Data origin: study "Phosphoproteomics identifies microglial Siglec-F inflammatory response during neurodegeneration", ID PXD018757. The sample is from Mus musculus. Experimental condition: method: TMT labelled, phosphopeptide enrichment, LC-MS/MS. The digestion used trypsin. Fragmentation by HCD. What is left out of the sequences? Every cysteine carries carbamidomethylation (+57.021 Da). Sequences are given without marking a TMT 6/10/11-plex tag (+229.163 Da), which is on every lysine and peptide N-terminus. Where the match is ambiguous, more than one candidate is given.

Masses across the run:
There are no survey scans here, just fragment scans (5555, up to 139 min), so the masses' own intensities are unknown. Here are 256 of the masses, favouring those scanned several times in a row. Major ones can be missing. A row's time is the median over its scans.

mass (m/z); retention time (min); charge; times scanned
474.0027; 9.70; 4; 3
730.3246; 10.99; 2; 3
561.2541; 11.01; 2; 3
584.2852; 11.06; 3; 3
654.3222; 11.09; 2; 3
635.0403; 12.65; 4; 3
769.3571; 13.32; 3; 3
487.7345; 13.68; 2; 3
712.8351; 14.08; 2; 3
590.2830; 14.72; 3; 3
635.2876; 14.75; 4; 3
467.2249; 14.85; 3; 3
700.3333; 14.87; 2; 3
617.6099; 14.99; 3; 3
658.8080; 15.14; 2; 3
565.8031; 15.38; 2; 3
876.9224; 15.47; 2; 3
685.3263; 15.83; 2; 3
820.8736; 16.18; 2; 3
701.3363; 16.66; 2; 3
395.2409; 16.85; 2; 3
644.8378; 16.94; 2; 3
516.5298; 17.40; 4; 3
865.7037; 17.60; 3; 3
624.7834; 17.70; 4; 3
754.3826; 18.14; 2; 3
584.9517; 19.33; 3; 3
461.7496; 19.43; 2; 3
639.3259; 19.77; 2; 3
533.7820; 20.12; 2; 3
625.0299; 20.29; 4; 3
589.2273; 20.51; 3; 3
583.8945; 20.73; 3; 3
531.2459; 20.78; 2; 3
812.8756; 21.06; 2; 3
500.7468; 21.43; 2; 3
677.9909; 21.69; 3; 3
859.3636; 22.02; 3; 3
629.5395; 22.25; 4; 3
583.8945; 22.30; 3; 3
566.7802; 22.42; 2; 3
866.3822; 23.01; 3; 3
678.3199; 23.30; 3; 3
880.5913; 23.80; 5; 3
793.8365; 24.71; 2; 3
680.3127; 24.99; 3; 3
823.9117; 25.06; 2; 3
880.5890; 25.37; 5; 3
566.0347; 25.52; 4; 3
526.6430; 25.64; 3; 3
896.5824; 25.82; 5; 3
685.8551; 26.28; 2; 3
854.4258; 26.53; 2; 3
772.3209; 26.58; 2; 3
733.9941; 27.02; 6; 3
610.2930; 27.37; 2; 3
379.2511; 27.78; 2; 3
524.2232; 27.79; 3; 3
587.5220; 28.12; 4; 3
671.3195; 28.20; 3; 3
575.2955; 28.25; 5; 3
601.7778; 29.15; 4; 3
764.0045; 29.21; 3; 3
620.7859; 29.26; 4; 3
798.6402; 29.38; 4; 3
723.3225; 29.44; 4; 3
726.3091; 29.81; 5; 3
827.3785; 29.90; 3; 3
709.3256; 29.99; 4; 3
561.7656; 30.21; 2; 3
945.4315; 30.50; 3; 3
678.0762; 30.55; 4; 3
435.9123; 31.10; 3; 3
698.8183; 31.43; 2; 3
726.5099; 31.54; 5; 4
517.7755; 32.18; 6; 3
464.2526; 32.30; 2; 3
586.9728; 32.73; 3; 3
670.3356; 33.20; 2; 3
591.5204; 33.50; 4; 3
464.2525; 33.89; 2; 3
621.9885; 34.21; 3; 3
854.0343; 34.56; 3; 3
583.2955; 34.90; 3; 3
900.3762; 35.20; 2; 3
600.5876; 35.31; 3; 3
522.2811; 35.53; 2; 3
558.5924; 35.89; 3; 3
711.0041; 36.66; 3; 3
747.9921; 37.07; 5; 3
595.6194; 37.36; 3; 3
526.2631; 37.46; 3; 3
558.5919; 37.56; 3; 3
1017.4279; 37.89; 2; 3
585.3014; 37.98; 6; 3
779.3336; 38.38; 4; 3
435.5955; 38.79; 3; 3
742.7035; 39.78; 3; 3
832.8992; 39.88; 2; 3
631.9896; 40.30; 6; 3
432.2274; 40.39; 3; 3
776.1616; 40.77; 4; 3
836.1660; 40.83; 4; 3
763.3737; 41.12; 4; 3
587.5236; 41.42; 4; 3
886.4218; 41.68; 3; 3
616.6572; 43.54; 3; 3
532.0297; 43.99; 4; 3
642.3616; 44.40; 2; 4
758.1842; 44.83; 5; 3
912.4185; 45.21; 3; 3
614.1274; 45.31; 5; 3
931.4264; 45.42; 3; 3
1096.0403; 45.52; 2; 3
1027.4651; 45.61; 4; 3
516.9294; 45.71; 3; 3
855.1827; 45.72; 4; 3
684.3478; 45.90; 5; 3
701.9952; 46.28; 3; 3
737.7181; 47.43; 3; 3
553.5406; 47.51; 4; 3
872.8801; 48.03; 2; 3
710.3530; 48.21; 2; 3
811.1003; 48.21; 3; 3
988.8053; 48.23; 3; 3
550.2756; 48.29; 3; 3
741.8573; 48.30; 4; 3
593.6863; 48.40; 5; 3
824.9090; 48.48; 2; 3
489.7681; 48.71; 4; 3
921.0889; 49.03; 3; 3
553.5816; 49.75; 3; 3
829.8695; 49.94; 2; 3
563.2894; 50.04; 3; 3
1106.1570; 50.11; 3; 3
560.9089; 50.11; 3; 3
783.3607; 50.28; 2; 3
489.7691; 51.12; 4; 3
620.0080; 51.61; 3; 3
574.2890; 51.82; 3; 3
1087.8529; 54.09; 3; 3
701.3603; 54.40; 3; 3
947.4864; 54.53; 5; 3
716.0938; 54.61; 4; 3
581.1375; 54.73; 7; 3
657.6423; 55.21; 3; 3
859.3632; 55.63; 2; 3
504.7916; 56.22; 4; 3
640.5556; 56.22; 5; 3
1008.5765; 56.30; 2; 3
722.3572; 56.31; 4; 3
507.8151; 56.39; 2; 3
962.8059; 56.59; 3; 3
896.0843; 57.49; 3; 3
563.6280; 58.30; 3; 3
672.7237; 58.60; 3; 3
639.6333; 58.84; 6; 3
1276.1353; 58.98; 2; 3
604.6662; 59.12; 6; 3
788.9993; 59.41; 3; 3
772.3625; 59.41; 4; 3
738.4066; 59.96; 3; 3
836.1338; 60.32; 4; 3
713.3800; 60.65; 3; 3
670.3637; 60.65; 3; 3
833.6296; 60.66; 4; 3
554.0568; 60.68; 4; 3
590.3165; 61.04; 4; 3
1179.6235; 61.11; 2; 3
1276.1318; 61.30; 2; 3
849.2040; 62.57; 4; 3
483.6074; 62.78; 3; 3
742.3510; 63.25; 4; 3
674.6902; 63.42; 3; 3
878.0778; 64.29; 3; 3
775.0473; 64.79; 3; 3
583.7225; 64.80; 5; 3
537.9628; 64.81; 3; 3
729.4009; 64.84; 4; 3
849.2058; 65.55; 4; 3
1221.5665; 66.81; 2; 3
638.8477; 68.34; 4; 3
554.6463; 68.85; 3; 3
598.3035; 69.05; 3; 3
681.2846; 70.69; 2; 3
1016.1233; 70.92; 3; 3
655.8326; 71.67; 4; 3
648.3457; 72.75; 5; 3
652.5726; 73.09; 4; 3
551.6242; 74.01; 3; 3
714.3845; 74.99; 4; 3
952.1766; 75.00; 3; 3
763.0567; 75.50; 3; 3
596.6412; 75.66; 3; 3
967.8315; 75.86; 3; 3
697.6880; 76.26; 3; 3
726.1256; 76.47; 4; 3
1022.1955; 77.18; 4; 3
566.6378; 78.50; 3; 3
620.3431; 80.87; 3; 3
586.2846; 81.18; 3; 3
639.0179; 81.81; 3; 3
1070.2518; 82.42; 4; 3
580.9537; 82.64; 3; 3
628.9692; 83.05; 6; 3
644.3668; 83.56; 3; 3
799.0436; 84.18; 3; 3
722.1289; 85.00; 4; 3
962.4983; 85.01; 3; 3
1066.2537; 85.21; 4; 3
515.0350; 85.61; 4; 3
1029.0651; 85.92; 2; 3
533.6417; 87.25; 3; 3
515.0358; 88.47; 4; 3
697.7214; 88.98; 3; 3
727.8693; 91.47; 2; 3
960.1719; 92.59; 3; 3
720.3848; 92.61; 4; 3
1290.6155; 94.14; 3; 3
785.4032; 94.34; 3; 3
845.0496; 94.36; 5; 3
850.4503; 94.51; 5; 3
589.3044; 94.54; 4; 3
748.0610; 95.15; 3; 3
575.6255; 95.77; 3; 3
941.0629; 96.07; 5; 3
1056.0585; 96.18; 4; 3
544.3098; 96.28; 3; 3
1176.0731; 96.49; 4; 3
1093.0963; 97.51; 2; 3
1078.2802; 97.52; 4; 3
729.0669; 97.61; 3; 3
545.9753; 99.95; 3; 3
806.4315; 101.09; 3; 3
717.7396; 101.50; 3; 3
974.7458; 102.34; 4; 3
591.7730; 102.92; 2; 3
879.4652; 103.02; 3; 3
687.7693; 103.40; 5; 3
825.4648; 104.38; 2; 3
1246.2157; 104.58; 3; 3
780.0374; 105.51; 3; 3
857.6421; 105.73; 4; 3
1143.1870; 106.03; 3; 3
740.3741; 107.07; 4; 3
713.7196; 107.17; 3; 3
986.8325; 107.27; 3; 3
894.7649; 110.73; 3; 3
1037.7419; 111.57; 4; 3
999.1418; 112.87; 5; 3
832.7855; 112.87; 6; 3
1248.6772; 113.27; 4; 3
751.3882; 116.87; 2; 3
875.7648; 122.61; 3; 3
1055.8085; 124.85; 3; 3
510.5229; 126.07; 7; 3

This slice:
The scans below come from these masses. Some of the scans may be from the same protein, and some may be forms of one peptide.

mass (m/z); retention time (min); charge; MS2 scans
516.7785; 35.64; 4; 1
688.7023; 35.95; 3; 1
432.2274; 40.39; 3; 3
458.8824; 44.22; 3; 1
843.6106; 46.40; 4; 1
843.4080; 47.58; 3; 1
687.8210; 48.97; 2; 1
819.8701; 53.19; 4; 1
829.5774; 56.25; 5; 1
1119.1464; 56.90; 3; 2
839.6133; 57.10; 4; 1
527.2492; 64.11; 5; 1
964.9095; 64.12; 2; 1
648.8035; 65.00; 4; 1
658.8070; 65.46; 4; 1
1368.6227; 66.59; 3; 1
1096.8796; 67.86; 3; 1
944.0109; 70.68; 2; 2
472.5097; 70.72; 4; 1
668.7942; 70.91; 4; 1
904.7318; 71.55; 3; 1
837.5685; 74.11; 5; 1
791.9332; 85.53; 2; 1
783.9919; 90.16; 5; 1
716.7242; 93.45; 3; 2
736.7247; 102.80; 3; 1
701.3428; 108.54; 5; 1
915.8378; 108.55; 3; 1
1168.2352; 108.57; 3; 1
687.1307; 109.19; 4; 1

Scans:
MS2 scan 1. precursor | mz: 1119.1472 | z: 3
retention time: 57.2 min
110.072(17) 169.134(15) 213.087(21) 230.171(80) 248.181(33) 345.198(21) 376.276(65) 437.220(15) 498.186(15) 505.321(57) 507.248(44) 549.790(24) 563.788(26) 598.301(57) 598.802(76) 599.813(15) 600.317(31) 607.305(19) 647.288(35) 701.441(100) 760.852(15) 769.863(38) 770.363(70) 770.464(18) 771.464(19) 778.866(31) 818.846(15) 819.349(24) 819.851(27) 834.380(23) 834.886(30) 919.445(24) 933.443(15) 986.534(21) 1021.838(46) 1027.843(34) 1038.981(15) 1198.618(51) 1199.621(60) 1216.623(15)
Fragment assignments: 701.441: y4+, 230.171: cleaved tag, 376.276: y1+, 1199.621: y9-H3PO4+ M+1, 505.321: y2+, 1198.618: y9-H3PO4+, 507.248: b7-H3PO4++, 647.288: b9-H3PO4++, 819.851: b12-H3PO4++ M+2, 563.788: b8-H3PO4++, 819.349: b12-H3PO4++ M+1, 345.198: b1+, 986.534: y7-H3PO4+, 770.464: y5-H3PO4+, 599.813: y9-H3PO4++, 437.220: b5++, 818.846: b12-H3PO4++
Possible peptides:
1. DENERAS(+79.97)LS(+79.97)PMDEPVPDSES(+79.97)PVEK (very strong, 98%)
Protein: Microtubule-associated protein 1B (Map1b, P14873)

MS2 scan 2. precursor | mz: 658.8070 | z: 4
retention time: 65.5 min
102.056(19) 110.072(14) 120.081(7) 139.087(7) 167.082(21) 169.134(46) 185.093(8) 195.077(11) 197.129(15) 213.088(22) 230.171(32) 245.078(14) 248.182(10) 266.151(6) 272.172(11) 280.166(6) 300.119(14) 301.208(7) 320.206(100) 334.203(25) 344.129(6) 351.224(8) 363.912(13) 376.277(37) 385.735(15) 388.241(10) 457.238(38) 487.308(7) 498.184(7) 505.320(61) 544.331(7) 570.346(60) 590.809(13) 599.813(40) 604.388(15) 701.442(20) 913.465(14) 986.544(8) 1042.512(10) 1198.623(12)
Relative to scan 1, this peptide measures about 723.22 Da lighter. Recurring here: scan 1's y1+, y2+ and y4+.
Fragment assignments: 505.320: y2+, 570.346: b4-H3PO4+, 169.134: internal PV-CO, 599.813: y9-H3PO4++, 376.277: y1+, 230.171: cleaved tag, 213.088: internal PD, 701.442: y4+, 102.056: immonium E, 197.129: internal PV, 604.388: y3+, 385.735: y5-H3PO4++, 913.465: b7-H3PO4+, 300.119: internal PDS, 245.078: internal DE, 1198.623: y9-H3PO4+, 388.241: b2+, 1042.512: b8-H3PO4+, 351.224: y4++, 986.544: y7-H3PO4+, 185.093: internal PD-CO, 301.208: b1+, 487.308: y2-H2O+, 344.129: internal PMD
Possible peptides:
1. ASLS(+79.97)PMDEPVPDSES(+79.97)PVEK (strong, 95%)
Protein: Microtubule-associated protein 1B (Map1b, P14873)

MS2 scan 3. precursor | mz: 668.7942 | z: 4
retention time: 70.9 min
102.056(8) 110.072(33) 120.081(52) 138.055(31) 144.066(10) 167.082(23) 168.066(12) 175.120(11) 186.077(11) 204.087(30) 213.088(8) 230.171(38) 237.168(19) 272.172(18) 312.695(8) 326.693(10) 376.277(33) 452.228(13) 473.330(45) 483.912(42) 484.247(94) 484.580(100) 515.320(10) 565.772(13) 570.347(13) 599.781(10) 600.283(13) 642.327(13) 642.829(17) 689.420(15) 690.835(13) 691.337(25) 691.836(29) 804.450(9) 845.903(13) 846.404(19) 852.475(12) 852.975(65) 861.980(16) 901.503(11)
Fragment assignments: 120.081: immonium F, 473.330: y2+, 230.171: cleaved tag, 376.277: y1+, 237.168: y2++, 689.420: y4-H3PO4+, 600.283: b8-H3PO4++ M+1, 901.503: y6-H3PO4+, 599.781: b8-H3PO4++, 804.450: y5-H3PO4+, 102.056: immonium E
Possible peptides:
1. EECPRPMS(+79.97)IS(+79.97)PPDFS(+79.97)PK (moderate, 70%)
2. anything else (very weak, 30%)
Protein: Microtubule-associated protein 1B (Map1b, P14873), if the peptide is right

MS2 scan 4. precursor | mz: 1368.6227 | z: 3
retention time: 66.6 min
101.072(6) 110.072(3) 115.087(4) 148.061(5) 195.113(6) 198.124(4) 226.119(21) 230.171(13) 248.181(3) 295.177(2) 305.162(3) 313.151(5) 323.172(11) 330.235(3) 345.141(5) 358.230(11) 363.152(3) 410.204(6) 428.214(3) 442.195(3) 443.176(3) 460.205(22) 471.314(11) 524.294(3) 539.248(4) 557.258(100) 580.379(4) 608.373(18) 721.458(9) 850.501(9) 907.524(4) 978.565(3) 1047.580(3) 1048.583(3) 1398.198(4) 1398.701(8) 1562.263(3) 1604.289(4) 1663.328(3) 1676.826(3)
Fragment assignments: 557.258: y5+, 460.205: y4+, 226.119: internal QP, 608.373: b3+, 230.171: cleaved tag, 471.314: b2+, 323.172: internal QPP, 358.230: b1+, 721.458: b4+, 850.501: b5+, 410.204: internal PPQS, 101.072: immonium Q, 195.113: internal PP, 345.141: y3-H2O+, 148.061: y1+, 313.151: internal PQS, 539.248: y5-H2O+, 198.124: internal QP-CO, 580.379: a3+, 907.524: b6+, 978.565: b7+, 443.176: y4-NH3+, 442.195: y4-H2O+, 110.072: immonium H, 524.294: b8-H3PO4++, 1048.583: b8-H3PO4+ M+1, 1047.580: b8-H3PO4+, 330.235: a1+, 363.152: y3+
Possible peptides:
1. QLHIEGAS(+79.97)LELSDDDTESKTS(+79.97)DVNDTQPPQSE (very weak, 15%)
2. QLHIEGAS(+79.97)LELSDDDTES(+79.97)KTSDVNDTQPPQSE (very weak, 15%)
3. QLHIEGAS(+79.97)LELS(+79.97)DDDTESKTSDVNDTQPPQSE (very weak, 15%)
4. QLHIEGAS(+79.97)LELSDDDT(+79.97)ESKTSDVNDTQPPQSE (very weak, 15%)
5. anything else (weak, 40%)
The fragments leave the site open.
Protein: Myosin-10 (Myh10, Q61879), if the peptide is right

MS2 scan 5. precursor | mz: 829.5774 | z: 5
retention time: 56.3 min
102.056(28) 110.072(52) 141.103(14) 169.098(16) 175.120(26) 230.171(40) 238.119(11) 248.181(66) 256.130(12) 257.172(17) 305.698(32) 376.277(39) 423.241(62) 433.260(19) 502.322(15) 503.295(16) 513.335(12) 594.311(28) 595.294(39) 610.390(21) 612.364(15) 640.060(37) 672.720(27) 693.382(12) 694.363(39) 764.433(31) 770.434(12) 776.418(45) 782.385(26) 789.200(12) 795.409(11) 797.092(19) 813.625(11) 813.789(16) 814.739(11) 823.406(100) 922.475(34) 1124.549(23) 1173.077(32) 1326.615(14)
Fragment assignments: 823.406: b5+, 110.072: immonium H, 230.171: cleaved tag, 376.277: y1+, 595.294: b3+, 694.363: b4+, 922.475: b6+, 102.056: immonium E, 612.364: y8-H3PO4++, 256.130: internal PAS, 795.409: a5+, 238.119: internal PAS-H2O
Possible peptides:
1. YSDVEVPASVTGHSFASDGDSGTCS(+79.97)PLRHS(+79.97)FQK (very weak, 15%)
2. YSDVEVPAS(+79.97)VTGHSFASDGDSGTCSPLRHS(+79.97)FQK (very weak, 10%)
3. YSDVEVPASVTGHS(+79.97)FASDGDSGTCSPLRHS(+79.97)FQK (very weak, 5%)
4. YSDVEVPASVTGHSFAS(+79.97)DGDSGTCSPLRHS(+79.97)FQK (very weak, 5%)
5. anything else (moderate, 65%)
The fragments leave the site open.
Protein: Alpha-adducin (Add1, E9Q1K3), if the peptide is right

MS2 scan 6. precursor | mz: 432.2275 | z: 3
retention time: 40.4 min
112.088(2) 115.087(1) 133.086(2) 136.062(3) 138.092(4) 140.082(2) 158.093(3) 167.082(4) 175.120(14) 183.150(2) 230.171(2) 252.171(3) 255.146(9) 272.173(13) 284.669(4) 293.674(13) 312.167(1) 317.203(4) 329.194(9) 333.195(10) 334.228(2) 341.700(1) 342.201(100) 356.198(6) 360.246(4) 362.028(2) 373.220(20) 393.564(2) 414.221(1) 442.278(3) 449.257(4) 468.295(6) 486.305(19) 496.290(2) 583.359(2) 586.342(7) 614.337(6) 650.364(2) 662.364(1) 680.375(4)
Fragment assignments: 373.220: y3+, 486.305: y4+, 175.120: y1+, 272.173: y2+, 255.146: y2-NH3+, 468.295: y4-H2O+, 614.337: b4-H3PO4+, 356.198: y3-NH3+, 317.203: b1+, 158.093: y1-NH3+, 230.171: cleaved tag, 583.359: y5+, 112.088: immonium R-NH3, 414.221: b2-H2O+
Possible peptides:
1. SDIS(+79.97)PLTPR (very strong, 99%)
Protein: Microtubule-associated protein 1B (Map1b, P14873)

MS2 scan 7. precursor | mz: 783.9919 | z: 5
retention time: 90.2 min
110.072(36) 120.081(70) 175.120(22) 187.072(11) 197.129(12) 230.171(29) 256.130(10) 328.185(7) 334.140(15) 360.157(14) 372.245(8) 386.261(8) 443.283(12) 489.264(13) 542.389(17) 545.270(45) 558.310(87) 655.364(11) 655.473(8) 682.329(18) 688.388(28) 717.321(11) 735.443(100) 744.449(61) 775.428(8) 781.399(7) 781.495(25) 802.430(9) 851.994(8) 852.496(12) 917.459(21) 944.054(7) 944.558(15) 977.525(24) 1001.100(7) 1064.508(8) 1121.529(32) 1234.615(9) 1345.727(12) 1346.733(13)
Fragment assignments: 558.310: b4+, 120.081: immonium F, 545.270: y5+, 110.072: immonium H, 230.171: cleaved tag, 977.525: y9+, 175.120: y1+, 917.459: b7+, 682.329: y6+, 542.389: internal AIK, 944.558: y16++ M+1, 360.157: y3-NH3+, 1346.733: y13+ M+1, 489.264: y9++, 1345.727: y13+, 852.496: y14++ M+1, 443.283: b3+, 197.129: internal PV, 187.072: internal AD, 655.364: b5+, 256.130: internal PSA, 802.430: b6+, 851.994: y14++, 372.245: b2+, 655.473: internal IAIK, 944.054: y16++, 781.399: y7+
Possible peptides:
1. AAADPFDTS(+79.97)S(+79.97)GS(+79.97)VQLIAIKPSALPVVHPASDR (very weak, 25%)
2. AAADPFDT(+79.97)S(+79.97)SGS(+79.97)VQLIAIKPSALPVVHPASDR (very weak, 20%)
3. AAADPFDT(+79.97)S(+79.97)S(+79.97)GSVQLIAIKPSALPVVHPASDR (very weak, 20%)
4. AAADPFDT(+79.97)SS(+79.97)GS(+79.97)VQLIAIKPSALPVVHPASDR (very weak, 20%)
5. anything else (very weak, 15%)
The fragments leave the site open.
Protein: RIKEN cDNA D430041D05 gene (D430041D05Rik, A0A2R8VKG2)

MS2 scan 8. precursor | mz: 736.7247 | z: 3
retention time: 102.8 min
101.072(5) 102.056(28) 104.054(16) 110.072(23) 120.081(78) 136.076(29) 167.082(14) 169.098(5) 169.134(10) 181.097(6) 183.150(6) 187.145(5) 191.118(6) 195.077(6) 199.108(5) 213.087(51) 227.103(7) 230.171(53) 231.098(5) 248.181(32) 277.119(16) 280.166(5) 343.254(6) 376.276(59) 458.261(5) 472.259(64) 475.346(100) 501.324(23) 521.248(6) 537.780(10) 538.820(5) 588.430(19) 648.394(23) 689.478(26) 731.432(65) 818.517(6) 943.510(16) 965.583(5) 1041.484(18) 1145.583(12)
Fragment assignments: 475.346: y2+, 120.081: immonium F, 731.432: b5-H3PO4+, 376.276: y1+, 230.171: cleaved tag, 213.087: internal PD, 102.056: immonium E, 689.478: y4+, 648.394: b4+, 501.324: b3+, 588.430: y3+, 1041.484: b7+, 943.510: b7-H3PO4+, 104.054: immonium M, 277.119: internal FE, 1145.583: b9-H3PO4+, 818.517: y5+, 965.583: y6+, 231.098: internal ET
Possible peptides:
1. TGLFT(+79.97)PDMAFETIVK (very strong, 99%)
Protein: Dynamin-1 (Dnm1, P39053)

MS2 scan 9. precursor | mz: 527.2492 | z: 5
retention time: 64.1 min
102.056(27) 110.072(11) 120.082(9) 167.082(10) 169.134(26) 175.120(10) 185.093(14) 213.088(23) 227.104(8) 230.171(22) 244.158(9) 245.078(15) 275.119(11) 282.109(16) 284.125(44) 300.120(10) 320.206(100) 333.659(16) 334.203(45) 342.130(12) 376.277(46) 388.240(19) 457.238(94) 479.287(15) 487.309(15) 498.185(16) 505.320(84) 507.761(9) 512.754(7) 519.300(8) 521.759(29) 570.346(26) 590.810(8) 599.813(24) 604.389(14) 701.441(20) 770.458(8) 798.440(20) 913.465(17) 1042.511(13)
Same neutral mass as scan 2, at another charge. Recurring here: that scan's b2+, y1+, y2+, y3+ and y4+.
Fragment assignments: 505.320: y2+, 376.277: y1+, 102.056: immonium E, 570.346: b4-H3PO4+, 599.813: y9-H3PO4++, 230.171: cleaved tag, 701.441: y4+, 798.440: b6-H3PO4+, 388.240: b2+, 913.465: b7-H3PO4+, 282.109: internal PDS-H2O, 487.309: y2-H2O+, 604.389: y3+, 1042.511: b8-H3PO4+, 342.130: internal DEP, 300.120: internal PDS, 244.158: y2-H2O++, 770.458: y5-H3PO4+
Possible peptides:
1. ASLS(+79.97)PMDEPVPDSES(+79.97)PVEK (strong, 95%)
2. ASLS(+79.97)PMDEPVPDS(+79.97)ESPVEK (very weak, 5%)
The fragments leave the site open.
Protein: Microtubule-associated protein 1B (Map1b, P14873)

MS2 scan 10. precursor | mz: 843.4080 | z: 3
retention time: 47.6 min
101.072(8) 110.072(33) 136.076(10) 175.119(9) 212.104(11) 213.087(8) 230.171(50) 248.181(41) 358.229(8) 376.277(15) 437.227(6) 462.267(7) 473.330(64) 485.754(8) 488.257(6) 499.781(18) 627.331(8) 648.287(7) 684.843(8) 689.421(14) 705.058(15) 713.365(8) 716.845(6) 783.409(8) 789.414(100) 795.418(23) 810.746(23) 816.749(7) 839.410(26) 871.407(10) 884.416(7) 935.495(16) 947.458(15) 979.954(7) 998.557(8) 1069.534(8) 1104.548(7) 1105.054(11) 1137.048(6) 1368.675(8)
Fragment assignments: 473.330: y2+, 230.171: cleaved tag, 810.746: parent-H3PO4+++, 499.781: y7-H3PO4++, 376.277: y1+, 689.421: y4-H3PO4+, 871.407: b13++, 998.557: y7-H3PO4+, 1368.675: b10-CH4SO+, 648.287: b3+, 884.416: b5-NH3+, 716.845: b10++, 488.257: b2+
Possible peptides:
1. EECPRPM(+15.99)SISPPDFS(+79.97)PK (strong, 90%)
Protein: Microtubule-associated protein 1B (Map1b, P14873)

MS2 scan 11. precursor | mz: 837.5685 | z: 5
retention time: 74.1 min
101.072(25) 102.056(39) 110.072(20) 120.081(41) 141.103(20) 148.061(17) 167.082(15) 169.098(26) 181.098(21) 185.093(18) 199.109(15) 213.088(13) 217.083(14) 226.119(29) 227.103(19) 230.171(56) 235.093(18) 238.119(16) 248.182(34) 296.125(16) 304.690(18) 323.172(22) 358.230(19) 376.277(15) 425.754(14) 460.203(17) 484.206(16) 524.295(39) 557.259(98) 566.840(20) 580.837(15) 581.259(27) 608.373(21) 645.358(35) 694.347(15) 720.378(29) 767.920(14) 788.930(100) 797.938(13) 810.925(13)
Fragment assignments: 557.259: y5+, 230.171: cleaved tag, 102.056: immonium E, 524.295: b8-H3PO4++, 645.358: b10-H3PO4++, 101.072: immonium Q, 323.172: internal QPP, 608.373: b3+, 110.072: immonium H, 358.230: b1+, 235.093: y2+, 304.690: b3++, 148.061: y1+, 460.203: y4+, 580.837: b9-H3PO4++, 694.347: b10++, 425.754: b5++, 217.083: y2-H2O+
Possible peptides:
1. QLHIEGAS(+79.97)LELSDDDTES(+79.97)KTS(+79.97)DVNDTQPPQSE (very weak, 10%)
2. QLHIEGAS(+79.97)LELS(+79.97)DDDTESKTS(+79.97)DVNDTQPPQSE (very weak, 5%)
3. QLHIEGAS(+79.97)LELSDDDTESKTS(+79.97)DVNDT(+79.97)QPPQSE (very weak, 5%)
4. QLHIEGAS(+79.97)LELSDDDT(+79.97)ESKTS(+79.97)DVNDTQPPQSE (very weak, 5%)
5. anything else (moderate, 75%)
The fragments leave the site open.
Protein: Myosin-10 (Myh10, Q61879), if the peptide is right

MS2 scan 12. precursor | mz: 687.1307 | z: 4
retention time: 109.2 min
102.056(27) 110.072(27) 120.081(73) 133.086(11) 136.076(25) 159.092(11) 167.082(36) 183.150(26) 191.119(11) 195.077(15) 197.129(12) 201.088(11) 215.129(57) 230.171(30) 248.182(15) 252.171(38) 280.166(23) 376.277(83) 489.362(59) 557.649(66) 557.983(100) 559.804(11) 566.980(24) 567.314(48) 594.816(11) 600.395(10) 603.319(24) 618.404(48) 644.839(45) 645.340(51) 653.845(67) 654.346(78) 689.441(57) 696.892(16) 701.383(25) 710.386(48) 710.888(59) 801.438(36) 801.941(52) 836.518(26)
Fragment assignments: 376.277: y1+, 654.346: b9++ M+1, 120.081: immonium F, 653.845: b9++, 710.888: b10++ M+1, 489.362: y2+, 689.441: y4+, 801.941: b12-H3PO4++ M+1, 645.340: b9-H2O++ M+1, 618.404: y3+, 710.386: b10++, 644.839: b9-H2O++, 801.438: b12-H3PO4++, 230.171: cleaved tag, 102.056: immonium E, 836.518: y5+, 701.383: b10-H2O++, 603.319: b8++, 201.088: internal AE, 559.804: b7++, 600.395: y3-H2O+
Possible peptides:
1. RPFSQCLSTIIS(+79.97)PLFAELK (strong, 85%)
2. RPFSQCLST(+79.97)IISPLFAELK (very weak, 10%)
The fragments leave the site open.
Protein: Serine/threonine-protein kinase 24 (Stk24, Q99KH8)

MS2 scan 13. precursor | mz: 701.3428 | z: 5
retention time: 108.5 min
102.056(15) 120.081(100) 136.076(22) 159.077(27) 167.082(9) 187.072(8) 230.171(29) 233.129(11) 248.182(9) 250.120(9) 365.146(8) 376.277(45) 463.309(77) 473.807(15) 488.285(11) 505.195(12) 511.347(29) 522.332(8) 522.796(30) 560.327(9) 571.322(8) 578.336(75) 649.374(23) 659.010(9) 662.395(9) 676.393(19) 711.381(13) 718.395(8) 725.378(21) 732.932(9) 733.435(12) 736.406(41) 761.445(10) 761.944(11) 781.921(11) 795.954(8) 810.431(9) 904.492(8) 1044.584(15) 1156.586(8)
Fragment assignments: 120.081: immonium F, 463.309: y2+, 578.336: y3+, 376.277: y1+, 736.406: y5+, 522.796: b7-H3PO4++, 230.171: cleaved tag, 511.347: b3-H3PO4+, 159.077: internal SA, 649.374: y4+, 136.076: immonium Y, 725.378: b10++, 676.393: b10-H3PO4++, 1044.584: b7-H3PO4+, 102.056: immonium E, 733.435: b11-H3PO4++ M+1, 505.195: internal PYED, 781.921: b11++, 761.944: b12-H3PO4++ M+1, 488.285: b6++, 761.445: b12-H3PO4++, 560.327: y3-H2O+, 732.932: b11-H3PO4++, 810.431: b12++, 187.072: internal AD, 718.395: y5-H2O+, 571.322: b8-H3PO4++
Possible peptides:
1. VLS(+79.97)PLRS(+79.97)PPLLGSES(+79.97)PYEDFLSADSK (moderate, 70%)
2. VLS(+79.97)PLRS(+79.97)PPLLGSESPY(+79.97)EDFLSADSK (very weak, 10%)
3. VLS(+79.97)PLRS(+79.97)PPLLGS(+79.97)ESPYEDFLSADSK (very weak, 5%)
The fragments leave the site open.
Protein: Microtubule-associated protein 1B (Map1b, P14873)

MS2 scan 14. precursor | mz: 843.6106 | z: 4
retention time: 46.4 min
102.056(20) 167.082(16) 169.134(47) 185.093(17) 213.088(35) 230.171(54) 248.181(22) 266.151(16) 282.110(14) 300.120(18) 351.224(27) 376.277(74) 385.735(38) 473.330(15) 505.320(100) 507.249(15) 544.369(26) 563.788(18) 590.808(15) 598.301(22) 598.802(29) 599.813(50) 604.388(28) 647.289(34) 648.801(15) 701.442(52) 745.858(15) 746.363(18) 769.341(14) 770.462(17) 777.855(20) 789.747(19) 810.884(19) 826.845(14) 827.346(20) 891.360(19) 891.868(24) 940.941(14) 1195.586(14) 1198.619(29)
Compared with scan 1, the neutral mass is about 15.99 Da heavier. Recurring here: that scan's y1+, y2+ and y4+.
Fragment assignments: 505.320: y2+, 376.277: y1+, 230.171: cleaved tag, 701.442: y4+, 599.813: y9-H3PO4++, 385.735: y5-H3PO4++, 213.088: internal PD, 647.289: b9-H3PO4++, 1198.619: y9-H3PO4+, 604.388: y3+, 351.224: y4++, 891.868: b13-H3PO4++ M+1, 827.346: b12-H3PO4++ M+1, 102.056: immonium E, 891.360: b13-H3PO4++, 563.788: b8-H3PO4++, 300.120: internal PDS, 770.462: y5-H3PO4+, 185.093: internal PD-CO, 648.801: y9++, 507.249: b7-H3PO4++, 769.341: b11-H3PO4++, 826.845: b12-H3PO4++, 282.110: internal PDS-H2O
Possible peptides:
1. DENERAS(+79.97)LS(+79.97)PM(+15.99)DEPVPDSES(+79.97)PVEK (very strong, 98%)
Protein: Microtubule-associated protein 1B (Map1b, P14873)

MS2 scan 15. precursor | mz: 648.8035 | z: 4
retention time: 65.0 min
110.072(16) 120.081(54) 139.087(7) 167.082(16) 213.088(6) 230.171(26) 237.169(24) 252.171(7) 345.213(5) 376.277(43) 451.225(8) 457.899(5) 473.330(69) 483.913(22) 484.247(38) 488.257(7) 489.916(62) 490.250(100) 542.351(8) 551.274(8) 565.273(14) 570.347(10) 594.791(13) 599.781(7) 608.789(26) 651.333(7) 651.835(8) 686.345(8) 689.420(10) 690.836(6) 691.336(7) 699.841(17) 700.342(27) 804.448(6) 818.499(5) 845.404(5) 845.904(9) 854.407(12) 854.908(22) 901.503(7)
Compared with scan 10, the neutral mass is about 63.98 Da heavier. Shared peaks include that scan's b2+, y1+ and y2+.
Fragment assignments: 473.330: y2+, 120.081: immonium F, 376.277: y1+, 700.342: b10-H3PO4++ M+1, 608.789: b8++, 230.171: cleaved tag, 237.169: y2++, 854.908: b13-H3PO4++ M+1, 699.841: b10-H3PO4++, 565.273: b7++, 854.407: b13-H3PO4++, 689.420: y4-H3PO4+, 542.351: y3-H3PO4+, 451.225: b5++, 488.257: b2+, 901.503: y6-H3PO4+, 599.781: b8-H2O++, 213.088: internal PD, 804.448: y5-H3PO4+, 345.213: y4-H3PO4++
Possible peptides:
1. EECPRPMSIS(+79.97)PPDFS(+79.97)PK (strong, 90%)
2. EECPRPMS(+79.97)ISPPDFS(+79.97)PK (very weak, 5%)
The fragments leave the site open.
Protein: Microtubule-associated protein 1B (Map1b, P14873)

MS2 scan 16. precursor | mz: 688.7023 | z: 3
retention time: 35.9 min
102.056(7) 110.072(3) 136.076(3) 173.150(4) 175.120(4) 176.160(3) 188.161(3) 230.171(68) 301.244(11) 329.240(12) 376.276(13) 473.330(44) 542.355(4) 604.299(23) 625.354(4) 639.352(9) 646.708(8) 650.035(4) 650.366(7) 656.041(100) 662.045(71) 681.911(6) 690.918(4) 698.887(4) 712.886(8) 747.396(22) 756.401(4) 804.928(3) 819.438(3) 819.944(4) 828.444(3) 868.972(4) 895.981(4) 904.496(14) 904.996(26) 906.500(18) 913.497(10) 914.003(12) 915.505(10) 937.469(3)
Fragment assignments: 656.041: parent-H3PO4+++, 230.171: cleaved tag, 473.330: y2+, 604.299: b3+, 747.396: b9-H3PO4++, 376.276: y1+, 329.240: b1+, 301.244: a1+, 639.352: b7++, 712.886: b8++, 681.911: y8-H3PO4++, 542.355: y3-H3PO4+, 819.944: y10-H3PO4++ M+1, 819.438: y10-H3PO4++
Possible peptides:
1. VCDQTSKFS(+79.97)PK (very strong, 99%)
Protein: Transcriptional regulator ATRX (Atrx, Q61687)

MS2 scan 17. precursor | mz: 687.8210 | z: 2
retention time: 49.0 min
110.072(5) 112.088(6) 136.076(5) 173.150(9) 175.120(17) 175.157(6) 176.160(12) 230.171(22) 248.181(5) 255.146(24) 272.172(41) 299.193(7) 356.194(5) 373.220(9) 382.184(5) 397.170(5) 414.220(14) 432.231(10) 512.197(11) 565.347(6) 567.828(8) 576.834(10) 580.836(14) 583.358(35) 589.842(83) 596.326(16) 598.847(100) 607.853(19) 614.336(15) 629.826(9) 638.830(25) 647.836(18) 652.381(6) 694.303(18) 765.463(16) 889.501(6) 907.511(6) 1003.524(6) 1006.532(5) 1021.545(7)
Against scan 6, this peptide measures about 79.97 Da heavier. Recurring here: scan 6's y1+, y2+, y3+ and y5+. Shifted by that mass: scan 6's b1+ to 397.170.
Fragment assignments: 272.172: y2+, 583.358: y5+, 638.830: parent-H3PO4++, 255.146: y2-NH3+, 230.171: cleaved tag, 694.303: b4-H3PO4+, 175.120: y1+, 765.463: y7-H3PO4+, 414.220: b2-H3PO4+, 512.197: b2+, 373.220: y3+, 652.381: y6-H3PO4+, 565.347: y5-H2O+, 112.088: immonium R-NH3, 397.170: b1+, 356.194: y3-NH3+
Possible peptides:
1. S(+79.97)DIS(+79.97)PLTPR (very strong, 98%)
Protein: Microtubule-associated protein 1B (Map1b, P14873)

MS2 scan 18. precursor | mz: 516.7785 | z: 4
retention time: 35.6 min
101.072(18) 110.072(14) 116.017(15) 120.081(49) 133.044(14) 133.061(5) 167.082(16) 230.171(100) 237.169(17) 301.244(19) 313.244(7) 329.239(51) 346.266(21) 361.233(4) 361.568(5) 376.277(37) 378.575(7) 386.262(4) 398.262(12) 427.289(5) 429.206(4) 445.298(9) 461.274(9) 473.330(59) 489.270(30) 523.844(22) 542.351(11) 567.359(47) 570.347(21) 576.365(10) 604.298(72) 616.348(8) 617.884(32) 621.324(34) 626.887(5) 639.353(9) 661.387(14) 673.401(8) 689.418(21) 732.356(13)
Same neutral mass as scan 16, in a different charge state and at about the same time. Recurring here: that scan's b1+, b3+, b7++, y1+ and y2+.
Fragment assignments: 230.171: cleaved tag, 604.298: b3+, 473.330: y2+, 329.239: b1+, 120.081: immonium F, 567.359: y6-H3PO4++, 376.277: y1+, 617.884: y7-H3PO4++, 489.270: b2+, 523.844: y5-H3PO4++, 689.418: y4-H3PO4+, 301.244: a1+, 101.072: immonium Q, 237.169: y2++, 133.044: immonium C(cam), 732.356: b4+, 542.351: y3-H3PO4+, 639.353: b7++, 445.298: internal SK, 461.274: a2+, 616.348: y6++, 427.289: internal SK-H2O
Possible peptides:
1. VCDQTSKFS(+79.97)PK (very strong, 99%)
Protein: Transcriptional regulator ATRX (Atrx, Q61687)

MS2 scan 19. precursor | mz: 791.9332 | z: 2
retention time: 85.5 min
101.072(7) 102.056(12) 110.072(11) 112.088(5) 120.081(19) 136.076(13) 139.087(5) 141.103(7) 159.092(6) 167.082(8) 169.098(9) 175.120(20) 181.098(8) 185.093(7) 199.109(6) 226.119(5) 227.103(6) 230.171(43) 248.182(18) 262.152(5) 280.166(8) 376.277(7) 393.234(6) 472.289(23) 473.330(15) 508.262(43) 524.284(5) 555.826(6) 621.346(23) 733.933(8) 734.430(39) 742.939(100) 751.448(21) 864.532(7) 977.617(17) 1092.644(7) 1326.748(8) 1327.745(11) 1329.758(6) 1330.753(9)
Fragment assignments: 742.939: parent-H3PO4++, 230.171: cleaved tag, 508.262: b2+, 734.430: b4+, 621.346: b3+, 472.289: y4+, 751.448: y7-H3PO4+, 175.120: y1+, 977.617: y9-H3PO4+, 136.076: immonium Y, 1092.644: y10-H3PO4+, 864.532: y8-H3PO4+, 393.234: b1+, 262.152: y2+, 112.088: immonium R-NH3
Possible peptides:
1. YDILPLS(+79.97)PLSR (very strong, 99%)
Protein: CTD nuclear envelope phosphatase 1 (Ctdnep1, Q3TP92)

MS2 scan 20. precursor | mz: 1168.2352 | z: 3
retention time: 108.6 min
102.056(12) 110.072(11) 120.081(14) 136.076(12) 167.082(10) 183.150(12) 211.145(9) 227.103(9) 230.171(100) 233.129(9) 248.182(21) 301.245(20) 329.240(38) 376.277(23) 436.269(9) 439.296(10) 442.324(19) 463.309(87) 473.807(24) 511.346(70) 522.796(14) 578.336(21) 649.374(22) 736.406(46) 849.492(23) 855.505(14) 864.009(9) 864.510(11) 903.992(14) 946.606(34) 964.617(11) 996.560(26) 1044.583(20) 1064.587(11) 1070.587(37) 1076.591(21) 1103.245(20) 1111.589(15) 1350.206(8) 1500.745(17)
Fragment assignments: 230.171: cleaved tag, 463.309: y2+, 511.346: b3-H3PO4+, 736.406: y5+, 329.240: b1+, 996.560: y7+, 849.492: y6+, 376.277: y1+, 649.374: y4+, 578.336: y3+, 301.245: a1+, 1044.583: b7-H3PO4+, 442.324: b2+, 1500.745: y11+, 1111.589: y8+, 120.081: immonium F, 522.796: b7-H3PO4++, 183.150: internal PL-CO, 136.076: immonium Y, 102.056: immonium E, 439.296: b6-H3PO4++, 211.145: internal PL
Possible peptides:
1. VLS(+79.97)PLRS(+79.97)PPLLGSES(+79.97)PYEDFLSADSK (moderate, 80%)
2. VLS(+79.97)PLRS(+79.97)PPLLGS(+79.97)ESPYEDFLSADSK (very weak, 15%)
The fragments leave the site open.
Protein: Microtubule-associated protein 1B (Map1b, P14873)

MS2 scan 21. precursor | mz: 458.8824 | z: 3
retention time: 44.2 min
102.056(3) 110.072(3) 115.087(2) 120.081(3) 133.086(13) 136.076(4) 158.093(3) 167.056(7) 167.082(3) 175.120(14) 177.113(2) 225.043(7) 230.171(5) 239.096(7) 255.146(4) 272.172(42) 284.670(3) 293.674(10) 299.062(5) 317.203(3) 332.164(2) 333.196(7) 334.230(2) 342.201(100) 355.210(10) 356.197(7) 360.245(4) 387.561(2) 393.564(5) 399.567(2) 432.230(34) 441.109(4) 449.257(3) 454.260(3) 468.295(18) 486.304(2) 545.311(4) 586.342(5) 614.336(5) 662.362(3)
Compared with scan 6, this peptide measures about 79.96 Da heavier. Shared peaks include that scan's b1+, y1+ and y2+.
Fragment assignments: 272.172: y2+, 432.230: b2+, 468.295: y4-H3PO4+, 175.120: y1+, 355.210: y3-H3PO4+, 614.336: b4-H3PO4+, 230.171: cleaved tag, 255.146: y2-NH3+, 545.311: b3+, 317.203: b1+, 158.093: y1-NH3+, 332.164: y5++
Possible peptides:
1. SDIS(+79.97)PLT(+79.97)PR (very strong, 99%)
Protein: Microtubule-associated protein 1B (Map1b, P14873)

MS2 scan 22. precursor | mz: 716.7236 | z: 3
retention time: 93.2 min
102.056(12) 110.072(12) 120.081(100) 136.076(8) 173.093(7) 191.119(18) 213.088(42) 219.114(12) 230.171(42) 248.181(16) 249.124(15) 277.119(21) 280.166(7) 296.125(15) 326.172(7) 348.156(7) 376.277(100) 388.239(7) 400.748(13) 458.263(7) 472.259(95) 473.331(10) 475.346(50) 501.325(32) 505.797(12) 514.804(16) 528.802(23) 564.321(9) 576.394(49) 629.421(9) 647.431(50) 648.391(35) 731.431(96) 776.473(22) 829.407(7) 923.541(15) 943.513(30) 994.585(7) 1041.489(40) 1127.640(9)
Fragment assignments: 376.277: y1+, 120.081: immonium F, 731.431: b5-H3PO4+, 647.431: y4+, 475.346: y2+, 576.394: y3+, 213.088: internal PD, 230.171: cleaved tag, 1041.489: b7+, 648.391: b4+, 501.325: b3+, 943.513: b7-H3PO4+, 776.473: y5+, 277.119: internal FE, 191.119: internal AF-CO, 923.541: y6+, 249.124: internal FE-CO, 219.114: internal AF, 102.056: immonium E, 473.331: a3+, 1127.640: b9-H3PO4+, 629.421: y4-H2O+, 348.156: internal AFE, 829.407: b5+, 994.585: y7+, 173.093: internal AT, 388.239: b2+, 326.172: internal PDL
Possible peptides:
1. TGLFT(+79.97)PDLAFEATVK (very strong, 99%)
Protein: a variant or close relative of Dynamin-1 (Dnm1, P39053)

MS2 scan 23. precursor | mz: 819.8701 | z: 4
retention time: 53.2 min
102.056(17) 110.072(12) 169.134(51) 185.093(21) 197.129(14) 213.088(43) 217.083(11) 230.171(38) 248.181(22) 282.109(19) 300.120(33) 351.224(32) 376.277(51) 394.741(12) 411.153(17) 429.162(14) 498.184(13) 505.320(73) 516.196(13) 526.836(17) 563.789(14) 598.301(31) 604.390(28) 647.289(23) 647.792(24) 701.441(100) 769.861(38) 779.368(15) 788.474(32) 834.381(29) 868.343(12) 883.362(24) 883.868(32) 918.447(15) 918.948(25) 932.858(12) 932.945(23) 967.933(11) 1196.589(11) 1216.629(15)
Fragment assignments: 701.441: y4+, 505.320: y2+, 376.277: y1+, 230.171: cleaved tag, 300.120: internal PDS, 351.224: y4++, 788.474: y5+, 604.390: y3+, 647.792: b9-H3PO4++ M+1, 647.289: b9-H3PO4++, 282.109: internal PDS-H2O, 102.056: immonium E, 1216.629: y9+, 563.789: b8-H3PO4++, 429.162: internal PDSE, 516.196: internal PDSES, 394.741: y5++
Possible peptides:
1. DENERAS(+79.97)LS(+79.97)PMDEPVPDSESPVEK as its M+1 isotope (moderate, 70%)
2. DEN(+0.98)ERAS(+79.97)LS(+79.97)PMDEPVPDSESPVEK (very weak, 15%)
The extra dalton could be deamidation or an isotope peak.
Protein: Microtubule-associated protein 1B (Map1b, P14873)

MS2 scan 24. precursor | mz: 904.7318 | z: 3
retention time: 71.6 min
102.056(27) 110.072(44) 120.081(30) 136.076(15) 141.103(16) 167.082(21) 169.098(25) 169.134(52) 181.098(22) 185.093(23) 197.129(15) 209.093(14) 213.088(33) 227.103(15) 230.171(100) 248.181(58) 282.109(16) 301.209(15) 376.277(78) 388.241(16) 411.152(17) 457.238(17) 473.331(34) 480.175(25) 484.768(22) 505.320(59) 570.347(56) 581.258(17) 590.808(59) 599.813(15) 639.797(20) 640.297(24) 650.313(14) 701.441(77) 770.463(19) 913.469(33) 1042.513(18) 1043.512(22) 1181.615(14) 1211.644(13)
Compared with scan 9, the neutral mass is about 79.96 Da heavier. Shared peaks include that scan's b2+, y1+, y2+ and y4+.
Fragment assignments: 230.171: cleaved tag, 376.277: y1+, 701.441: y4+, 505.320: y2+, 570.347: b4-H3PO4+, 473.331: a3+, 913.469: b7-H3PO4+, 102.056: immonium E, 640.297: y9-H3PO4++ M+1, 1043.512: b8-H3PO4+ M+1, 639.797: y9-H3PO4++, 770.463: y5-H3PO4+, 1042.513: b8-H3PO4+, 388.241: b2+, 301.209: b1+, 650.313: b4-H2O+
Possible peptides:
1. ASLS(+79.97)PMDEPVPDS(+79.97)ES(+79.97)PVEK (strong, 85%)
2. anything else (very weak, 15%)
Protein: Microtubule-associated protein 1B (Map1b, P14873)

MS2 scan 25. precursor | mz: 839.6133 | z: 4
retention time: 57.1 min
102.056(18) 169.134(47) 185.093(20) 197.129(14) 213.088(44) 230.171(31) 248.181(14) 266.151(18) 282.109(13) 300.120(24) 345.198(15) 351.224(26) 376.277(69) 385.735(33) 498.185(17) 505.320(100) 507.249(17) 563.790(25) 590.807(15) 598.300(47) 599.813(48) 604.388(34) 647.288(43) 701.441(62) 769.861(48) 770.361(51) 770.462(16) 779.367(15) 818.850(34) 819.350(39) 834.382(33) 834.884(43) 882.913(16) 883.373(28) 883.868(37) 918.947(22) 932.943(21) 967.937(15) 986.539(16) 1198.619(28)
The same neutral mass as scan 1, at another charge and at about the same time. Recurring here: scan 1's b1+, y1+, y2+ and y4+.
Fragment assignments: 505.320: y2+, 376.277: y1+, 701.441: y4+, 599.813: y9-H3PO4++, 169.134: internal PV-CO, 213.088: internal PD, 647.288: b9-H3PO4++, 819.350: b12-H3PO4++ M+1, 883.868: b13-H3PO4++ M+1, 818.850: b12-H3PO4++, 604.388: y3+, 385.735: y5-H3PO4++, 230.171: cleaved tag, 1198.619: y9-H3PO4+, 883.373: b13-H3PO4++, 351.224: y4++, 563.790: b8-H3PO4++, 300.120: internal PDS, 185.093: internal PD-CO, 102.056: immonium E, 507.249: b7-H3PO4++, 986.539: y7-H3PO4+, 770.462: y5-H3PO4+, 345.198: b1+, 197.129: internal PV, 282.109: internal PDS-H2O
Possible peptides:
1. DENERAS(+79.97)LS(+79.97)PMDEPVPDSES(+79.97)PVEK (very strong, 99%)
Protein: Microtubule-associated protein 1B (Map1b, P14873)

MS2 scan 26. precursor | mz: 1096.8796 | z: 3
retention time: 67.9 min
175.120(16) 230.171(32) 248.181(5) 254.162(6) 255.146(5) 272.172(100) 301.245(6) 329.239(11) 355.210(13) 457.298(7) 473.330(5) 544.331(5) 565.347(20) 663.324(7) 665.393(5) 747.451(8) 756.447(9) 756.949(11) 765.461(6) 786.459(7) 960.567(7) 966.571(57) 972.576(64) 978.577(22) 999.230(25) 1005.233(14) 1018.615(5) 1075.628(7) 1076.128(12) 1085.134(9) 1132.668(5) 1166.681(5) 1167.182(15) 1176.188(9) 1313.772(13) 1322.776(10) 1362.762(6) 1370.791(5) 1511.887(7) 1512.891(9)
Fragment assignments: 272.172: y2+, 230.171: cleaved tag, 565.347: y5-H3PO4+, 175.120: y1+, 355.210: y3-H3PO4+, 329.239: b1+, 756.949: b10-H3PO4++ M+1, 756.447: b10-H3PO4++, 1512.891: b10-H3PO4+ M+1, 786.459: b5+, 1511.887: b10-H3PO4+, 663.324: y5+, 457.298: b2+, 254.162: y2-H2O+, 301.245: a1+, 255.146: y2-NH3+, 665.393: b8++, 544.331: b3+
Possible peptides:
1. VQSLEGEKLS(+79.97)PKS(+79.97)DIS(+79.97)PLT(+79.97)PR (strong, 95%)
Protein: Microtubule-associated protein 1B (Map1b, P14873)

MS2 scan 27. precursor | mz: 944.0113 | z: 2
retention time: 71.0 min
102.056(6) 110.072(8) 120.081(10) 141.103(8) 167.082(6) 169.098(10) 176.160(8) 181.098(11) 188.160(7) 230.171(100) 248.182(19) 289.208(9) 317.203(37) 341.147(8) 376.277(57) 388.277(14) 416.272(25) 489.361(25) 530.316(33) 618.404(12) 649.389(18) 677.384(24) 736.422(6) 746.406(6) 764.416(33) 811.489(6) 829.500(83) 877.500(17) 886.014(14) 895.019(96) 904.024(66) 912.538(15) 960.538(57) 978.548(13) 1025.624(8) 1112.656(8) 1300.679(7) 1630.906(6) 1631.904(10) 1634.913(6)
Fragment assignments: 230.171: cleaved tag, 895.019: parent-H3PO4++, 829.500: y5+, 960.538: b7-H3PO4+, 376.277: y1+, 317.203: b1+, 530.316: b3+, 764.416: b5+, 489.361: y2+, 416.272: b2+, 677.384: b4+, 649.389: a4+, 877.500: b6+, 912.538: y6-H3PO4+, 388.277: a2+, 618.404: y3+, 120.081: immonium F, 289.208: a1+, 341.147: internal PNE, 1112.656: y8-H3PO4+, 1025.624: y7-H3PO4+, 1300.679: b10-H3PO4+, 811.489: y5-H2O+, 736.422: a5+, 746.406: b5-H2O+, 102.056: immonium E
Possible peptides:
1. SVNFSLT(+79.97)PNEIK (very strong, 99%)
Protein: Microtubule-associated protein 1B (Map1b, P14873)

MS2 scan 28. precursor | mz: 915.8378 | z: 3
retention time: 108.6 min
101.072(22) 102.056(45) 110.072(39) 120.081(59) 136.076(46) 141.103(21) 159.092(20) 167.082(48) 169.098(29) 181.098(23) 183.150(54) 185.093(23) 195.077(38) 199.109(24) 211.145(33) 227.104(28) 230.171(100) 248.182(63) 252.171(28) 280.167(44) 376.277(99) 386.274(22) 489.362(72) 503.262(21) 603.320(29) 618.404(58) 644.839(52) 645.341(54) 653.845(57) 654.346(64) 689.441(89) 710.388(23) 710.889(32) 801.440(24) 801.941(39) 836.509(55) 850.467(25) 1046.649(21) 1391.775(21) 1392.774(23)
The same neutral mass as scan 12, at another charge. The peaks in common include that scan's b8++, b9++, b10++, y1+, y2+, y3+, y4+ and y5+.
Fragment assignments: 230.171: cleaved tag, 376.277: y1+, 689.441: y4+, 489.362: y2+, 654.346: b9++ M+1, 120.081: immonium F, 618.404: y3+, 653.845: b9++, 836.509: y5+, 183.150: internal PL-CO, 645.341: b9-H2O++ M+1, 644.839: b9-H2O++, 102.056: immonium E, 801.941: b12-H3PO4++ M+1, 211.145: internal PL, 710.889: b10++ M+1, 603.320: b8++, 801.440: b12-H3PO4++, 710.388: b10++, 386.274: b1+, 101.072: immonium Q, 1046.649: y7+, 503.262: b6++
Possible peptides:
1. RPFSQCLSTIIS(+79.97)PLFAELK (very strong, 98%)
Protein: Serine/threonine-protein kinase 24 (Stk24, Q99KH8)

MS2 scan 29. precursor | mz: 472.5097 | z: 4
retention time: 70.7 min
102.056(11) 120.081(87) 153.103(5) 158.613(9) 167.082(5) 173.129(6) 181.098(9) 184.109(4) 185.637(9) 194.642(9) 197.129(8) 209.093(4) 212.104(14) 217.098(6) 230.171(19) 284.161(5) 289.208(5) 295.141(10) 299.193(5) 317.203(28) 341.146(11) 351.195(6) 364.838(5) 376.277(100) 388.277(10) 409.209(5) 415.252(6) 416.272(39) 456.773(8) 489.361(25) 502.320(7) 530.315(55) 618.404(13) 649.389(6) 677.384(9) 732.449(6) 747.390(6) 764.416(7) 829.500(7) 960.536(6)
Same neutral mass as scan 27, at another charge and at about the same time. Shared peaks include scan 27's b2+, b3+, b4+, b5+, y1+, y2+, y3+ and y5+.
Fragment assignments: 376.277: y1+, 120.081: immonium F, 530.315: b3+, 416.272: b2+, 317.203: b1+, 489.361: y2+, 230.171: cleaved tag, 212.104: internal PN, 618.404: y3+, 102.056: immonium E, 341.146: internal PNE, 388.277: a2+, 677.384: b4+, 456.773: y6-H3PO4++, 829.500: y5+, 764.416: b5+, 502.320: a3+, 415.252: y5++, 732.449: y4+, 960.536: b7-H3PO4+, 649.389: a4+, 747.390: b5-NH3+, 289.208: a1+, 184.109: internal PN-CO
Possible peptides:
1. SVNFSLT(+79.97)PNEIK (very strong, 98%)
Protein: Microtubule-associated protein 1B (Map1b, P14873)

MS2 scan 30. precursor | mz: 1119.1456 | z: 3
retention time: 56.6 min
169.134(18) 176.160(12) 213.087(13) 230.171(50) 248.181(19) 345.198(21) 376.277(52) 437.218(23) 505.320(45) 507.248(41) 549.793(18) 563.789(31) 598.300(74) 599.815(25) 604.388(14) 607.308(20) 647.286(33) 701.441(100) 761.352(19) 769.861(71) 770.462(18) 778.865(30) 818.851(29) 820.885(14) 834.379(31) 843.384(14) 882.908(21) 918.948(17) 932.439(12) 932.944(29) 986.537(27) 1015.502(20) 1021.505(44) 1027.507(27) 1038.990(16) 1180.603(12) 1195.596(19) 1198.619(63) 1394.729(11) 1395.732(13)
The same precursor as scan 1. The peaks in common include scan 1's b1+, b5++, y1+, y2+ and y4+.
Fragment assignments: 701.441: y4+, 1198.619: y9-H3PO4+, 376.277: y1+, 230.171: cleaved tag, 505.320: y2+, 507.248: b7-H3PO4++, 647.286: b9-H3PO4++, 563.789: b8-H3PO4++, 818.851: b12-H3PO4++, 986.537: y7-H3PO4+, 599.815: y9-H3PO4++, 437.218: b5++, 345.198: b1+, 770.462: y5-H3PO4+, 604.388: y3+, 1395.732: y11-H3PO4+ M+1, 213.087: internal PD, 1394.729: y11-H3PO4+
Possible peptides:
1. DENERAS(+79.97)LS(+79.97)PMDEPVPDSES(+79.97)PVEK (very strong, 98%)
Protein: Microtubule-associated protein 1B (Map1b, P14873)

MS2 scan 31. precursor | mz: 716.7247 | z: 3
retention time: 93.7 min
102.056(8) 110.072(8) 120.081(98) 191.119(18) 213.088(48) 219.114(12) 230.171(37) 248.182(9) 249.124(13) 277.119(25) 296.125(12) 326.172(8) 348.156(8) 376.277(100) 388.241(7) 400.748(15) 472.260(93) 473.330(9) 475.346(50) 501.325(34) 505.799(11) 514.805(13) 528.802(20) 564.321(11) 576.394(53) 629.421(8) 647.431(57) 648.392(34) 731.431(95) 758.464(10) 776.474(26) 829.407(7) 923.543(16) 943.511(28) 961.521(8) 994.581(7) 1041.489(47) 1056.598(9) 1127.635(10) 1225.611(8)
The same precursor as scan 22. The peaks in common include scan 22's b7+, y1+, y2+, y3+, y4+, y5+, y6+ and y7+.
Fragment assignments: 376.277: y1+, 120.081: immonium F, 731.431: b5-H3PO4+, 647.431: y4+, 576.394: y3+, 475.346: y2+, 213.088: internal PD, 1041.489: b7+, 230.171: cleaved tag, 501.325: b3+, 648.392: b4+, 943.511: b7-H3PO4+, 776.474: y5+, 277.119: internal FE, 191.119: internal AF-CO, 923.543: y6+, 249.124: internal FE-CO, 219.114: internal AF, 1127.635: b9-H3PO4+, 758.464: y5-H2O+, 473.330: a3+, 1056.598: b8-H3PO4+, 326.172: internal PDL, 348.156: internal AFE, 629.421: y4-H2O+, 102.056: immonium E, 1225.611: b9+, 829.407: b5+, 994.581: y7+, 388.241: b2+
Possible peptides:
1. TGLFT(+79.97)PDLAFEATVK (very strong, 99%)
Protein: a variant or close relative of Dynamin-1 (Dnm1, P39053)

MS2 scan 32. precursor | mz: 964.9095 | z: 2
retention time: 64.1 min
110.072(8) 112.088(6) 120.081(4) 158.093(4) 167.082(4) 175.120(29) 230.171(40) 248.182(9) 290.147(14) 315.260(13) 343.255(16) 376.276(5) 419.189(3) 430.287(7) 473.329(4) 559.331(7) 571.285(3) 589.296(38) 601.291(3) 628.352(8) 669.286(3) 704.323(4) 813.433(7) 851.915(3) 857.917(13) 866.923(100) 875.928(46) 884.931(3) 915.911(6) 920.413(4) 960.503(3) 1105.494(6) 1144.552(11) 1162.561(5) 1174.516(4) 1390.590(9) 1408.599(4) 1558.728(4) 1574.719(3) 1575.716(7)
Fragment assignments: 230.171: cleaved tag, 589.296: y5+, 175.120: y1+, 343.255: b1+, 290.147: y2+, 315.260: a1+, 628.352: b4-H3PO4+, 813.433: b6-H3PO4+, 559.331: b3+, 430.287: b2+, 915.911: parent-H3PO4++, 112.088: immonium R-NH3, 1105.494: y10-H3PO4+, 920.413: y8-H3PO4+, 120.081: immonium F, 158.093: y1-NH3+, 704.323: y6+, 571.285: y5-H2O+, 419.189: y3+, 960.503: b7-H3PO4+
Possible peptides:
1. ISES(+79.97)GQFS(+79.97)DGLEDR (very strong, 99%)
Protein: Transmembrane protein 163 (Tmem163, Q8C996)

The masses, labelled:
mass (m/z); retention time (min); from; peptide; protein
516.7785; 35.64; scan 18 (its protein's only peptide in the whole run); VCDQTSKFS(+79.97)PK; Atrx (rests on one peptide)
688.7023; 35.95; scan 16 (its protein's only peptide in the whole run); VCDQTSKFS(+79.97)PK; Atrx (rests on one peptide)
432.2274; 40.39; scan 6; SDIS(+79.97)PLTPR; Map1b
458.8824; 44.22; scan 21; SDIS(+79.97)PLT(+79.97)PR; Map1b
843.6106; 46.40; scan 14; DENERAS(+79.97)LS(+79.97)PM(+15.99)DEPVPDSES(+79.97)PVEK; Map1b
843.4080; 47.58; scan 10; EECPRPM(+15.99)SISPPDFS(+79.97)PK; Map1b
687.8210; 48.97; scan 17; S(+79.97)DIS(+79.97)PLTPR; Map1b
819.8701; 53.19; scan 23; DENERAS(+79.97)LS(+79.97)PMDEPVPDSESPVEK as its M+1 isotope (uncertain); Map1b
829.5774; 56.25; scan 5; YSDVEVPASVTGHSFASDGDSGTCS(+79.97)PLRHS(+79.97)FQK (only a guess); Add1, if the peptide is right
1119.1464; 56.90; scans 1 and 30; DENERAS(+79.97)LS(+79.97)PMDEPVPDSES(+79.97)PVEK; Map1b
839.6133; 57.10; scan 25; DENERAS(+79.97)LS(+79.97)PMDEPVPDSES(+79.97)PVEK; Map1b
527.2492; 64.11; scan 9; ASLS(+79.97)PMDEPVPDSES(+79.97)PVEK (site uncertain); Map1b
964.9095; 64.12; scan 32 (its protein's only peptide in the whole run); ISES(+79.97)GQFS(+79.97)DGLEDR; Tmem163 (rests on one peptide)
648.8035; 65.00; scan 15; EECPRPMSIS(+79.97)PPDFS(+79.97)PK (site uncertain); Map1b
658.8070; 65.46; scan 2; ASLS(+79.97)PMDEPVPDSES(+79.97)PVEK; Map1b
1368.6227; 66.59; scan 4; QLHIEGAS(+79.97)LELSDDDTESKTS(+79.97)DVNDTQPPQSE (only a guess); Myh10, if the peptide is right
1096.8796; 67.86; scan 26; VQSLEGEKLS(+79.97)PKS(+79.97)DIS(+79.97)PLT(+79.97)PR; Map1b
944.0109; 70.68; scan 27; SVNFSLT(+79.97)PNEIK; Map1b
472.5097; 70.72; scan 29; SVNFSLT(+79.97)PNEIK; Map1b
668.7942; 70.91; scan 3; EECPRPMS(+79.97)IS(+79.97)PPDFS(+79.97)PK (uncertain); Map1b, if the peptide is right
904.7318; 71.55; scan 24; ASLS(+79.97)PMDEPVPDS(+79.97)ES(+79.97)PVEK; Map1b
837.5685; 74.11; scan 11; QLHIEGAS(+79.97)LELSDDDTES(+79.97)KTS(+79.97)DVNDTQPPQSE (only a guess); Myh10, if the peptide is right
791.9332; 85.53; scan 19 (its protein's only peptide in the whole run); YDILPLS(+79.97)PLSR; Ctdnep1 (rests on one peptide)
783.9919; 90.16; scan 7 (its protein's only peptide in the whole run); AAADPFDTS(+79.97)S(+79.97)GS(+79.97)VQLIAIKPSALPVVHPASDR (site uncertain); RIKEN cDNA D430041D05 gene (A0A2R8VKG2) (rests on one peptide)
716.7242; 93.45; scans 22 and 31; TGLFT(+79.97)PDLAFEATVK; a variant or close relative of Dnm1
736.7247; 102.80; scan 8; TGLFT(+79.97)PDMAFETIVK; Dnm1
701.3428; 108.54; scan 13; VLS(+79.97)PLRS(+79.97)PPLLGSES(+79.97)PYEDFLSADSK (site uncertain); Map1b
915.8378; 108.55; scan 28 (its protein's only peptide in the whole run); RPFSQCLSTIIS(+79.97)PLFAELK; Stk24 (rests on one peptide)
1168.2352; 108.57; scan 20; VLS(+79.97)PLRS(+79.97)PPLLGSES(+79.97)PYEDFLSADSK (site uncertain); Map1b
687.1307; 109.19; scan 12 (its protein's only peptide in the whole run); RPFSQCLSTIIS(+79.97)PLFAELK (site uncertain); Stk24 (rests on one peptide)

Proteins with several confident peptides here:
- Scans 1, 2, 6, 9, 10, 13, 14, 15, 17, 20, 21, 23, 24, 25, 26, 27, 29 and 30: 7 peptides of Microtubule-associated protein 1B (Map1b, P14873). These scans cover residues 1271-1282, 1365-1414, 1607-1623 and 1766-1786 of its 2464 residues. Scan 3 may belong here too.
- Scans 8, 22 and 31: 2 peptides of Dynamin-1 (Dnm1, P39053) or of its close relatives.